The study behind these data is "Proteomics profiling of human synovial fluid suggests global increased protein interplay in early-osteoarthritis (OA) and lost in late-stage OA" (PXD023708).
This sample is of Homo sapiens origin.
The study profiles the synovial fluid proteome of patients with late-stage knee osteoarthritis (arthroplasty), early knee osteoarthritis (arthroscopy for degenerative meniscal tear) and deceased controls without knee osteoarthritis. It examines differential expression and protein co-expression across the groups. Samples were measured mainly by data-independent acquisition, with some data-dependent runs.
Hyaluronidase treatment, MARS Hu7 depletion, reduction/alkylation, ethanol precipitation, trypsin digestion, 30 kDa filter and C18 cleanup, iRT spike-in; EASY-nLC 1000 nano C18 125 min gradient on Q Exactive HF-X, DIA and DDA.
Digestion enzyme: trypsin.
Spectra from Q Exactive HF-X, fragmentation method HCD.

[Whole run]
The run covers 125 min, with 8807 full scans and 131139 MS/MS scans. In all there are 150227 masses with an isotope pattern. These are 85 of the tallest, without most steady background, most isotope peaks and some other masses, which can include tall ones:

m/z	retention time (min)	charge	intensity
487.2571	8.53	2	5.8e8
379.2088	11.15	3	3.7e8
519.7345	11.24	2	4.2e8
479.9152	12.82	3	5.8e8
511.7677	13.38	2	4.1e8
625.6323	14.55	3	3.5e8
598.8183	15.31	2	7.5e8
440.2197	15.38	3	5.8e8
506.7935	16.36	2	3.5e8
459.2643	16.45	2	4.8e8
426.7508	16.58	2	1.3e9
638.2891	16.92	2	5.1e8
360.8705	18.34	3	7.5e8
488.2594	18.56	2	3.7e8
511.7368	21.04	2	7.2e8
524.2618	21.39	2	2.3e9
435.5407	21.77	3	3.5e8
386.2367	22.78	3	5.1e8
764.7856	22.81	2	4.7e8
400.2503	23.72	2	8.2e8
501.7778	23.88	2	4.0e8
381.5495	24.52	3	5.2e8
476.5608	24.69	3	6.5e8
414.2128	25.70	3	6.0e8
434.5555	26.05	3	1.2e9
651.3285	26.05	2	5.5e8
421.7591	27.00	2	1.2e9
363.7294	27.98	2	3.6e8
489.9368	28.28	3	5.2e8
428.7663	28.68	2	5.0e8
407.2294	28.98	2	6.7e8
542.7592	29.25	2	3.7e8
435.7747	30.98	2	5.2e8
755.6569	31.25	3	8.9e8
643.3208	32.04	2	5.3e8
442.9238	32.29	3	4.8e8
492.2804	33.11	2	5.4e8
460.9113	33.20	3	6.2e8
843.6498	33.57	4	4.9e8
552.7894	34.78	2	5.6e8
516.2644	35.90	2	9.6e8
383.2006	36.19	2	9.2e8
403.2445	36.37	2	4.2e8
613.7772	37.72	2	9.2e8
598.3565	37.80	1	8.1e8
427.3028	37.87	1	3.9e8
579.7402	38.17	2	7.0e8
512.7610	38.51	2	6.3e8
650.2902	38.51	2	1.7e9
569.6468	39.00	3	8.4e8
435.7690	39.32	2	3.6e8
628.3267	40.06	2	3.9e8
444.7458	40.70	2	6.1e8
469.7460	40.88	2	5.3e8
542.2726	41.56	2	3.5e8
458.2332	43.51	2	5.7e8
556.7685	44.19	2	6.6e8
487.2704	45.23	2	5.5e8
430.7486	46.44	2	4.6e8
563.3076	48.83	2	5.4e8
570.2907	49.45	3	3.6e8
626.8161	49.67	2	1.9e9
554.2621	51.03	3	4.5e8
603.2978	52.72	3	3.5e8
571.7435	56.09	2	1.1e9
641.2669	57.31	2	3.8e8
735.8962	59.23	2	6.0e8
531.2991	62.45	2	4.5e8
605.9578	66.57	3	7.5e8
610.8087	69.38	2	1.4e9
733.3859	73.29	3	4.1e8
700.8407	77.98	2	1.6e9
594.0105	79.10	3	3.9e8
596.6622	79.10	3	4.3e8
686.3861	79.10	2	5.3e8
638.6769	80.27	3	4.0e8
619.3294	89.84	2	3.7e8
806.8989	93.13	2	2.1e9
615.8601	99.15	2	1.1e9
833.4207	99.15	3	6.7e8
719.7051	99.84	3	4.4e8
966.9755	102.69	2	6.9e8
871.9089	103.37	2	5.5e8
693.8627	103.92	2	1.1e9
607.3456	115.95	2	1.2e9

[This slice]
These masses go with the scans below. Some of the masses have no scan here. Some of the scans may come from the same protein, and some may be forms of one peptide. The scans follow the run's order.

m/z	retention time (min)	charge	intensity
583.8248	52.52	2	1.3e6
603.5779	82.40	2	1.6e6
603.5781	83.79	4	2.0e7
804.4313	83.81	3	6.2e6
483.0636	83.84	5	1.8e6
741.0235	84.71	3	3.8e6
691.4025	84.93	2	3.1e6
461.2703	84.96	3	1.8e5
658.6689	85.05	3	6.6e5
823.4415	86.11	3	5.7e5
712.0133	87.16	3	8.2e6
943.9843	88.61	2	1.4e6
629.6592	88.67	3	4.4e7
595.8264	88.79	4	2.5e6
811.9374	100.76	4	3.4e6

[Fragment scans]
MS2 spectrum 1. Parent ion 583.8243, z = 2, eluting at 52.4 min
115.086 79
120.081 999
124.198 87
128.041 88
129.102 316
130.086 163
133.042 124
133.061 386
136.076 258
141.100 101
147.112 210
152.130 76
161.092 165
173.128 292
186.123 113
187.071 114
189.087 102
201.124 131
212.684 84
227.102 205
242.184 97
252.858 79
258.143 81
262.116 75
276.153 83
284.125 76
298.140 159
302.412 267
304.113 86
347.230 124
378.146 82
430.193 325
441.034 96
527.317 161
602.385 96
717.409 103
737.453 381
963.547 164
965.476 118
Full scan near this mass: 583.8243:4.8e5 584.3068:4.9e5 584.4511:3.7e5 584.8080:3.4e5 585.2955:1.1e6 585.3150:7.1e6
Peptide matches:
1. KGEVLPLPEAN, probability 99%
What each peak is: 133.061 -> y1; 737.453 -> b7; 430.193 -> y4; 963.547 -> b9; 527.317 -> b5; 298.140 -> b3-NH3; 187.071 -> y2-NH3; 186.123 -> b2

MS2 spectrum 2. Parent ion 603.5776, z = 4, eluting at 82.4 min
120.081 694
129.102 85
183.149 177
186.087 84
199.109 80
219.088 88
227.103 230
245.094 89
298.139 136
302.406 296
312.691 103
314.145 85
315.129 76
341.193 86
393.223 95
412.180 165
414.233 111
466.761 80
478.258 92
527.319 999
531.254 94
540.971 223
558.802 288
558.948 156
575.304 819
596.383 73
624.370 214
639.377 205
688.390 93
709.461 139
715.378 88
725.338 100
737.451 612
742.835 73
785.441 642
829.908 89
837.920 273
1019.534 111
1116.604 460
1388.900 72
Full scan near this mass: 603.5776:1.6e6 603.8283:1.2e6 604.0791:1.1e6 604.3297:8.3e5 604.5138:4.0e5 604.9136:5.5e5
Peptide matches:
1. KGEVLPLPEANFPSFPLPHH(+57.02)K, probability 60%
2. KGEVLPLPEANFPSFPLPHHK(+57.02), probability 10%
3. something unlisted, probability 30%
What each peak is (first sequence): 527.319 -> b5; 575.304 -> y4; 120.081 -> imm. F; 785.441 -> y6; 737.451 -> b7; 1116.604 -> y9; 558.802 -> y9++; 837.920 -> y14++; 227.103 -> internal-PE; 624.370 -> b6; 412.180 -> internal-PEAN; 558.948 -> y14+++; 709.461 -> a7; 298.139 -> b3-NH3; 414.233 -> b4; 1019.534 -> y8; 312.691 -> b6++; 393.223 -> y6++; 688.390 -> y5; 478.258 -> y3; 341.193 -> y2; 129.102 -> y1-H2O; 186.087 -> internal-AN; 199.109 -> b4-NH3++; 466.761 -> y7++; 315.129 -> internal-EAN

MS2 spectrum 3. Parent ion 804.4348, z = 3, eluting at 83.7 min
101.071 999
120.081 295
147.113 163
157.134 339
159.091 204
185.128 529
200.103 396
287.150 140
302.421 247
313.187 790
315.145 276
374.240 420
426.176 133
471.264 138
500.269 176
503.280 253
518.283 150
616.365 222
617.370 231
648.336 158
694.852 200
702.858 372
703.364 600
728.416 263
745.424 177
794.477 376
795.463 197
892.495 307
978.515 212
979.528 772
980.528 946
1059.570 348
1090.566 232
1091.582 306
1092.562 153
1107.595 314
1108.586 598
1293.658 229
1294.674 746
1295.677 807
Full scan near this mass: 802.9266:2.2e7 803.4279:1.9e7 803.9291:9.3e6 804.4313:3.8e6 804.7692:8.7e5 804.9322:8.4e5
Peptide matches:
1. K(+57.02)GEVLPLPEANFPSFPLPHHK, probability 35%
2. something unlisted, probability 65%
What each peak is: 794.477 -> b7; 1059.570 -> y9; 120.081 -> imm. F; 728.416 -> y6; 500.269 -> y4-H2O; 147.113 -> y1; 518.283 -> y4

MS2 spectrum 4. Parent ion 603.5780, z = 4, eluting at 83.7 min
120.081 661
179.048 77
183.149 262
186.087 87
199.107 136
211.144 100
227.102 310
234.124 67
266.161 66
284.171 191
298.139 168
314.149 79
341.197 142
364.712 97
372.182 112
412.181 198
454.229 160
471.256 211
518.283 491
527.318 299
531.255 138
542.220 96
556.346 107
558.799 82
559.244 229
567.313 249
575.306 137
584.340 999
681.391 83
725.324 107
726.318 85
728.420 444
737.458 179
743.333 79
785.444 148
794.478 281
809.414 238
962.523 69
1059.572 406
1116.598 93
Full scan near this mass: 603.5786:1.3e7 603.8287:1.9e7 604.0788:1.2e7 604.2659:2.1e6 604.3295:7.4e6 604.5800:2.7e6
Peptide matches:
1. K(+57.02)GEVLPLPEANFPSFPLPHHK, probability 60%
2. (+57.02)-KGEVLPLPEANFPSFPLPHHK, probability 5%
3. something unlisted, probability 35%
What each peak is (first sequence): 584.340 -> b5; 120.081 -> imm. F; 518.283 -> y4; 728.420 -> y6; 1059.572 -> y9; 227.102 -> internal-PE; 794.478 -> b7; 183.149 -> internal-LP-CO; 567.313 -> b5-NH3; 809.414 -> y14++; 471.256 -> b4; 412.181 -> internal-PEAN; 284.171 -> y2; 298.139 -> internal-PEA; 454.229 -> b4-NH3; 341.197 -> b6++; 199.107 -> internal-PE-CO; 556.346 -> a5; 211.144 -> internal-LP; 364.712 -> y6++; 186.087 -> internal-AN; 681.391 -> b6; 962.523 -> y8; 266.161 -> y2-H2O

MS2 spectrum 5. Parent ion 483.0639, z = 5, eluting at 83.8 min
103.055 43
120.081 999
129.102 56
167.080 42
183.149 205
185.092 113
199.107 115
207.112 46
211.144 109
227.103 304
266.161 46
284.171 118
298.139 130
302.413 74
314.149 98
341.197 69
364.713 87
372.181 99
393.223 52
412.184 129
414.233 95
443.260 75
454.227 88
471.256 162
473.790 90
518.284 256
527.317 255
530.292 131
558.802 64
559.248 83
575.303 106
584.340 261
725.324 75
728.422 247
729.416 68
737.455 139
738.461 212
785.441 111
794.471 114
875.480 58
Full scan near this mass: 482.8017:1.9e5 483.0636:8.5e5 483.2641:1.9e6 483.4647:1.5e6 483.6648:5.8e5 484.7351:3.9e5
Peptide matches:
1. K(+57.02)GEVLPLPEANFPSFPLPHHK, probability 40%
2. KGE(+57.02)VLPLPEANFPSFPLPHHK, probability 15%
3. (+57.02)-KGEVLPLPEANFPSFPLPHHK, probability 15%
4. something unlisted, probability 30%
What each peak is (first sequence): 120.081 -> imm. F; 227.103 -> internal-PE; 584.340 -> b5; 518.284 -> y4; 728.422 -> y6; 183.149 -> internal-LP-CO; 471.256 -> b4; 530.292 -> y9++; 298.139 -> internal-PEA; 412.184 -> internal-PEAN; 284.171 -> y2; 199.107 -> internal-PE-CO; 794.471 -> b7; 185.092 -> internal-PS; 211.144 -> internal-LP; 372.181 -> b3; 454.227 -> b4-NH3; 364.713 -> y6++; 559.248 -> internal-PEANF; 443.260 -> a4; 341.197 -> b6++; 875.480 -> y7; 129.102 -> y1-H2O; 266.161 -> y2-H2O; 167.080 -> internal-PS-H2O

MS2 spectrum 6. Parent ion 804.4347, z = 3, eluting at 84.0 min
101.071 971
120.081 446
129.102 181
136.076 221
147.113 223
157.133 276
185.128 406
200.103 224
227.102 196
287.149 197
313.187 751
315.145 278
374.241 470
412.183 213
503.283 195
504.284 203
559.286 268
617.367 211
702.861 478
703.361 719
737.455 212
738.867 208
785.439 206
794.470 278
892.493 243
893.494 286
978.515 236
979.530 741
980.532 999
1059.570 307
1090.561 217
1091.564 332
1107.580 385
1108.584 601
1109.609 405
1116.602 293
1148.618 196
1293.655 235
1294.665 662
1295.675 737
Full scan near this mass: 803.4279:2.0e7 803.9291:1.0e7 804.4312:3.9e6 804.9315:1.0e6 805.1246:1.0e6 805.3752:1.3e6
Peptide matches:
1. KGEVLPLPEANFPSFPLPHH(+57.02)K, probability 20%
2. KGEVLPLPEANFPSFPLPH(+57.02)HK, probability 15%
3. something unlisted, probability 65%
What each peak is (first sequence): 1295.675 -> b12; 120.081 -> imm. F; 1116.602 -> y9; 147.113 -> y1; 737.455 -> b7; 785.439 -> y6; 1148.618 -> b11; 129.102 -> y1-H2O

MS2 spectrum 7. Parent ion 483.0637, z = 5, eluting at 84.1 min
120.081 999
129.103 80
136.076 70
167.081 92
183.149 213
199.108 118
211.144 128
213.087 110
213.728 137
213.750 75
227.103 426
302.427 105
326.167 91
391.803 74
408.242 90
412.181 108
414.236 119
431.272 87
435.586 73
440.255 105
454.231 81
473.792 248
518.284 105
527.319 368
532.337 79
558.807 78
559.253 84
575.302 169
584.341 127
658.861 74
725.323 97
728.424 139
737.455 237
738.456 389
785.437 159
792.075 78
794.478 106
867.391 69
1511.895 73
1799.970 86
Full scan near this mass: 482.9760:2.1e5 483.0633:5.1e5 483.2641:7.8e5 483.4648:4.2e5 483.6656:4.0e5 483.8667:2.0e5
Peptide matches:
1. KGEVLPLPEANFPSFPLPH(+57.02)HK, probability 20%
2. KGEVLPLPEANFPSFPLPHH(+57.02)K, probability 20%
3. something unlisted, probability 60%
What each peak is (first sequence): 120.081 -> imm. F; 527.319 -> b5; 737.455 -> b7; 575.302 -> y4; 785.437 -> y6; 414.236 -> b4; 199.108 -> b4-NH3++; 412.181 -> internal-PEAN; 559.253 -> internal-PEANF; 129.103 -> y1-H2O; 558.807 -> y9++

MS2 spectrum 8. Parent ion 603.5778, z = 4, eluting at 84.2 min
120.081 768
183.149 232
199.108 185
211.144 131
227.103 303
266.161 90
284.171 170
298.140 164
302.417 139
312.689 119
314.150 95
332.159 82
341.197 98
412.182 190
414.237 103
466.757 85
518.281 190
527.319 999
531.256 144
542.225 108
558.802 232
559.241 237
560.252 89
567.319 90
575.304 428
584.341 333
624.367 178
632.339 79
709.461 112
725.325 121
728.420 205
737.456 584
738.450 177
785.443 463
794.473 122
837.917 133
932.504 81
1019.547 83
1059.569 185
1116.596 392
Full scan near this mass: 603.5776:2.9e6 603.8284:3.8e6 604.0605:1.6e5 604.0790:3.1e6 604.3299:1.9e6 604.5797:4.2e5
Peptide matches:
1. KGEVLPLPEANFPSFPLPH(+57.02)HK, probability 65%
2. KGEVLPLPEANFPSFPLPHH(+57.02)K, probability 5%
3. something unlisted, probability 30%
What each peak is (first sequence): 527.319 -> b5; 120.081 -> imm. F; 737.456 -> b7; 785.443 -> y6; 575.304 -> y4; 1116.596 -> y9; 227.103 -> internal-PE; 558.802 -> y9++; 183.149 -> internal-LP-CO; 412.182 -> internal-PEAN; 199.108 -> b4-NH3++; 624.367 -> b6; 284.171 -> y2; 298.140 -> b3-NH3; 837.917 -> y14++; 211.144 -> internal-LP; 312.689 -> b6++; 709.461 -> a7; 414.237 -> b4; 314.150 -> internal-FPS-H2O; 266.161 -> y2-H2O; 466.757 -> y7++; 1019.547 -> y8; 332.159 -> internal-FPS; 932.504 -> y7; 632.339 -> y10++

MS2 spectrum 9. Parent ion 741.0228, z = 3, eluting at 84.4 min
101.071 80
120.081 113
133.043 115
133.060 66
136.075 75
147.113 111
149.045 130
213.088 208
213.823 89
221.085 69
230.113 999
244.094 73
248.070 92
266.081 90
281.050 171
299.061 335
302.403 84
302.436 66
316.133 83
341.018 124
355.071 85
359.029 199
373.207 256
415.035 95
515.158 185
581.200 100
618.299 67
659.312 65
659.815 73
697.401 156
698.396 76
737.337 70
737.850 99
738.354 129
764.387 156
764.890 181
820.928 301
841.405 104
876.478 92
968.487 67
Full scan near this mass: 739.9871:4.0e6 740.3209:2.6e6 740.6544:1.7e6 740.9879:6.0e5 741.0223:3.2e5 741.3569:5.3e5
Peptide matches:
1. DHSHGPPLPQGPPPLLPMSC(+57.02)S, probability 90%
What each peak is: 820.928 -> b16++; 764.890 -> b15++ iso1; 764.387 -> b15++; 133.043 -> imm. C(cam); 841.405 -> b8; 581.200 -> y5; 248.070 -> y2-H2O; 266.081 -> y2; 316.133 -> b6++; 101.071 -> imm. Q; 659.815 -> b13++ iso1; 659.312 -> b13++

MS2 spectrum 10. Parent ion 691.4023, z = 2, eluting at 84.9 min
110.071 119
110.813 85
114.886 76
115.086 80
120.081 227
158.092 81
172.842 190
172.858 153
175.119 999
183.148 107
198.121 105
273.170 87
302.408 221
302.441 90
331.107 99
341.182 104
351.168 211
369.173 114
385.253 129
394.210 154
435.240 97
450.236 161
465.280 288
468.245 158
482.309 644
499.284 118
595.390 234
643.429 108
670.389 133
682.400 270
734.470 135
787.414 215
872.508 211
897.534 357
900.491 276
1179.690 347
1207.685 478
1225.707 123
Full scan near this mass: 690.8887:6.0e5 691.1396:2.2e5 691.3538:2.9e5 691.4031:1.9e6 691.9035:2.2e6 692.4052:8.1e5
Peptide matches:
1. (-17.03)-QIGSVYRLPPLR, probability 99%
What each peak is: 175.119 -> y1; 482.309 -> y4; 1207.685 -> b11; 897.534 -> y7-NH3; 1179.690 -> a11; 465.280 -> y4-NH3; 900.491 -> b8; 682.400 -> prec-H2O++; 595.390 -> y5; 787.414 -> b7; 351.168 -> b4-H2O; 450.236 -> b5-H2O; 468.245 -> b5; 394.210 -> b7++; 734.470 -> y6-NH3; 385.253 -> y3; 499.284 -> b9++; 369.173 -> b4; 341.182 -> a4; 158.092 -> y1-NH3

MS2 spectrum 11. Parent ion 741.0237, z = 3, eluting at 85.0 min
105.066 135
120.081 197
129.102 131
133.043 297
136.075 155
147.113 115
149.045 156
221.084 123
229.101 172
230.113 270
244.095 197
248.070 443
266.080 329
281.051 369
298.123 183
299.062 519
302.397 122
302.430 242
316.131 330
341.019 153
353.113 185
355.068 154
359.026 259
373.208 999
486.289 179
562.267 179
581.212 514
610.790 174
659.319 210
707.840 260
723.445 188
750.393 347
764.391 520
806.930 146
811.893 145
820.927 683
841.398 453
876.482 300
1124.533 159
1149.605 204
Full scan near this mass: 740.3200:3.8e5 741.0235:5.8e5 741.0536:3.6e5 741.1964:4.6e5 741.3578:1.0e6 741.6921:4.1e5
Same precursor as scan 9. The peaks in common include that scan's b6++, b8, b13++, b15++, b16++, y2 and y5.
Peptide matches:
1. DHSHGPPLPQGPPPLLPMSC(+57.02)S, probability 99%
What each peak is: 820.927 -> b16++; 764.391 -> b15++; 581.212 -> y5; 841.398 -> b8; 248.070 -> y2-H2O; 316.131 -> b6++; 266.080 -> y2; 133.043 -> imm. C(cam); 707.840 -> b14++; 659.319 -> b13++; 353.113 -> y3; 562.267 -> b11++; 610.790 -> b12++

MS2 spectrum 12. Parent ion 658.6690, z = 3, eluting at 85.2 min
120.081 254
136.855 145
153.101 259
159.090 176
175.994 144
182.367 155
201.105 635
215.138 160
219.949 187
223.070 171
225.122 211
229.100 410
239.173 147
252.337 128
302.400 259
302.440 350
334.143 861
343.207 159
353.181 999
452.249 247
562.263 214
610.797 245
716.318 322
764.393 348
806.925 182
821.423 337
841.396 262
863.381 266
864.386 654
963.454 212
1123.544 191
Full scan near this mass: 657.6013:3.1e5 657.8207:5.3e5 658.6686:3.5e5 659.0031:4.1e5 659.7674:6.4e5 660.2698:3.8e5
Compared with scan 9, the neutral mass is about 247.06 Da lighter. The peaks in common include that scan's b8 and b15++. Moved by the same mass: that scan's y5 to 334.143 (y3 here).
Peptide matches:
1. DHSHGPPLPQGPPPLLPMS, probability 90%
What each peak is: 334.143 -> y3; 764.393 -> b15++; 841.396 -> b8; 610.797 -> b12++; 562.263 -> b11++; 1123.544 -> b11

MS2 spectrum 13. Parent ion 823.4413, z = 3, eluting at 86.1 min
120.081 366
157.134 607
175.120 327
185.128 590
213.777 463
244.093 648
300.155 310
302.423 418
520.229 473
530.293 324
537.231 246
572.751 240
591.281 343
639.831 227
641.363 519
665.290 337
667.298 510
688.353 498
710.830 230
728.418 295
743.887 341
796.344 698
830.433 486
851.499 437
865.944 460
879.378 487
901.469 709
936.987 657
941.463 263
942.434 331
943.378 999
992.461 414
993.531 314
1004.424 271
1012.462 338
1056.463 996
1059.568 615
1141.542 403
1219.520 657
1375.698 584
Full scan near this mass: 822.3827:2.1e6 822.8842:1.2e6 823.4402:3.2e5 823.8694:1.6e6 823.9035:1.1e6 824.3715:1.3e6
Peptide matches:
1. K(+114.03)GEVLPLPEANFPSFPLPHHK, probability 30%
2. something unlisted, probability 70%
What each peak is: 1059.568 -> y9; 641.363 -> b5; 865.944 -> y15++; 851.499 -> b7; 120.081 -> imm. F; 530.293 -> y9++; 300.155 -> b2; 728.418 -> y6

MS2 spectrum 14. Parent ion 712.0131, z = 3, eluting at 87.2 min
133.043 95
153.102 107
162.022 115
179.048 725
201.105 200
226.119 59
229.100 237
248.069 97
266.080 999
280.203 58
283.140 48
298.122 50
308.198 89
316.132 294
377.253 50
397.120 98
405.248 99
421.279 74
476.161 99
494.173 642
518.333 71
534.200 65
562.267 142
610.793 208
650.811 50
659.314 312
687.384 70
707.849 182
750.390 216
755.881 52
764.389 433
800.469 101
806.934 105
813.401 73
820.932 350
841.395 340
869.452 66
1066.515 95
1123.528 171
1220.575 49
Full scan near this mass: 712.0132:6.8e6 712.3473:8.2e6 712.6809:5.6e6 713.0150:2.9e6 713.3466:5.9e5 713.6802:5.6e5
Against scan 9, the neutral mass is about 87.03 Da lighter. Shared peaks include that scan's b6++, b8, b13++, b15++ and b16++. Moved by the same mass: that scan's y2 to 179.048 (y1 here), y5 to 494.173 (y4 here).
Peptide matches:
1. DHSHGPPLPQGPPPLLPMSC(+57.02), probability 99%
What each peak is: 266.080 -> y2; 179.048 -> y1; 494.173 -> y4; 764.389 -> b15++; 820.932 -> b16++; 841.395 -> b8; 659.314 -> b13++; 316.132 -> b6++; 229.100 -> internal-PM; 610.793 -> b12++; 201.105 -> internal-PM-CO; 707.849 -> b14++; 1123.528 -> b11; 562.267 -> b11++; 405.248 -> internal-PPLP; 476.161 -> y4-H2O; 397.120 -> y3; 248.069 -> y2-H2O; 1066.515 -> b10; 133.043 -> imm. C(cam); 308.198 -> internal-PPL; 421.279 -> internal-PPLL; 813.401 -> a8; 518.333 -> internal-PPPLL; 869.452 -> b17++; 534.200 -> b5; 226.119 -> internal-PQ; 755.881 -> b15-NH3++; 650.811 -> b13-NH3++; 1220.575 -> b12; 283.140 -> internal-PQG

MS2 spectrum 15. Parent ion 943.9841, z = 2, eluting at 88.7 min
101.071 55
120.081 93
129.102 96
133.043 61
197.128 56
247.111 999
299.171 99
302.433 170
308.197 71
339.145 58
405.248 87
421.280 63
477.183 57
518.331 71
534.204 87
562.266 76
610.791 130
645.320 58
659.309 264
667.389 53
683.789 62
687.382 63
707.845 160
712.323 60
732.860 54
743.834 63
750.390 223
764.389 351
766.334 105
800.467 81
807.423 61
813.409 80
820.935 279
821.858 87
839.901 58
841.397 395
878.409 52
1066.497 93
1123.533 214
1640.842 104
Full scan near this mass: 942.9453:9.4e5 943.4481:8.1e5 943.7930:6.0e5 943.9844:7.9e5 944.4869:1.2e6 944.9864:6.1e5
Relative to scan 12, the neutral mass is about 87.03 Da lighter. The peaks in common include that scan's b8, b11, b11++, b12++ and b15++. Moved by the same mass: that scan's y3 to 247.111 (y2 here).
Peptide matches:
1. DHSHGPPLPQGPPPLLPM, probability 99%
What each peak is: 247.111 -> y2; 841.397 -> b8; 764.389 -> b15++; 820.935 -> b16++; 659.309 -> b13++; 1123.533 -> b11; 707.845 -> b14++; 610.791 -> b12++; 1640.842 -> b16; 1066.497 -> b10; 534.204 -> b5; 405.248 -> internal-PPLP; 562.266 -> b11++; 308.197 -> internal-PPL; 518.331 -> internal-PPPLL; 421.280 -> internal-PPLL; 477.183 -> b4; 101.071 -> imm. Q; 667.389 -> y6

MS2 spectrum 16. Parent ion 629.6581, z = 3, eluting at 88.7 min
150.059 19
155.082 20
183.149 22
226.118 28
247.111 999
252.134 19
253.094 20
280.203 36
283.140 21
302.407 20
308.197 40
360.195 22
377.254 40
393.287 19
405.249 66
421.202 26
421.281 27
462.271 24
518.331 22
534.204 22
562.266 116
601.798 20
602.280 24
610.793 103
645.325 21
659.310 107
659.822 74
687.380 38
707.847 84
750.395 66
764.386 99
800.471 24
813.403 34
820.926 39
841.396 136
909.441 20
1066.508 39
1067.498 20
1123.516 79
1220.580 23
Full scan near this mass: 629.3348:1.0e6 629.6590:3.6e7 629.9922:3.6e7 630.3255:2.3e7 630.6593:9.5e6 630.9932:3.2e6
Same neutral mass as scan 15, in a different charge state and at about the same time. The peaks in common include scan 15's b10, b11, b11++, b12++, b14++, b15++, b16++ and y2.
Peptide matches:
1. DHSHGPPLPQGPPPLLPM, probability 99%
What each peak is: 247.111 -> y2; 841.396 -> b8; 562.266 -> b11++; 610.793 -> b12++; 764.386 -> b15++; 707.847 -> b14++; 1123.516 -> b11; 405.249 -> internal-PPLP; 308.197 -> internal-PPL; 1066.508 -> b10; 820.926 -> b16++; 813.403 -> a8; 226.118 -> internal-PQ; 421.281 -> internal-PPLL; 421.202 -> b8++; 602.280 -> b12-NH3++; 1220.580 -> b12; 534.204 -> b5; 518.331 -> internal-PPPLL; 360.195 -> y3; 283.140 -> internal-PQG; 253.094 -> b2; 155.082 -> internal-GP; 150.059 -> y1; 252.134 -> internal-GPP

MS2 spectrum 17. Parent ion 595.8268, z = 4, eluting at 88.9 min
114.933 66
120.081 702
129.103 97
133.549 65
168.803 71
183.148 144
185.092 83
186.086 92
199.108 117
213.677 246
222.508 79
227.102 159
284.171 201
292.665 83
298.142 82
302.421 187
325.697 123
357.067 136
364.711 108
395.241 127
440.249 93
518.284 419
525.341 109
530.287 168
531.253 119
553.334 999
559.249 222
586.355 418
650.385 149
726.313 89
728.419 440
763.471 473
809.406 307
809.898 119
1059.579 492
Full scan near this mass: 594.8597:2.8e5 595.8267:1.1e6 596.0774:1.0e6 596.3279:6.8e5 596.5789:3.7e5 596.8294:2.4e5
Peptide matches: no reliable match

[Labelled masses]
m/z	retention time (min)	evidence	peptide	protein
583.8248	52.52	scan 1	KGEVLPLPEAN	HRG
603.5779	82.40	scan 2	KGEVLPLPEANFPSFPLPHH(+57.02)K (uncertain)	HRG, if the peptide is right
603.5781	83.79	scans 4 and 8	KGEVLPLPEANFPSFPLPH(+57.02)HK (uncertain)	HRG, if the peptide is right
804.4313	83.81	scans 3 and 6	K(+57.02)GEVLPLPEANFPSFPLPHHK (only a guess)	HRG, if the peptide is right
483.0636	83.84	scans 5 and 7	K(+57.02)GEVLPLPEANFPSFPLPHHK (only a guess)	HRG, if the peptide is right
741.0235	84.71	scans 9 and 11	DHSHGPPLPQGPPPLLPMSC(+57.02)S	HRG
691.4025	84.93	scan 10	(-17.03)-QIGSVYRLPPLR	HRG
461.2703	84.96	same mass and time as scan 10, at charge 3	(-17.03)-QIGSVYRLPPLR	HRG
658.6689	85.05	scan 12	DHSHGPPLPQGPPPLLPMS	HRG
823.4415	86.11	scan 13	K(+114.03)GEVLPLPEANFPSFPLPHHK (only a guess)	HRG, if the peptide is right
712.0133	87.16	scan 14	DHSHGPPLPQGPPPLLPMSC(+57.02)	HRG
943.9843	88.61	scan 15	DHSHGPPLPQGPPPLLPM	HRG
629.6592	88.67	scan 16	DHSHGPPLPQGPPPLLPM	HRG
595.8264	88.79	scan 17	not assigned	-
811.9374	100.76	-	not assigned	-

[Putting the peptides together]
- Scans 1, 9, 10, 11, 12, 14, 15 and 16: 6 peptides of Histidine-rich glycoprotein (HRG, P04196). These scans cover residues 305-325 and 454-476 of its 525 residues. Scans 2, 3, 4, 5, 6, 7, 8 and 13 may belong here too.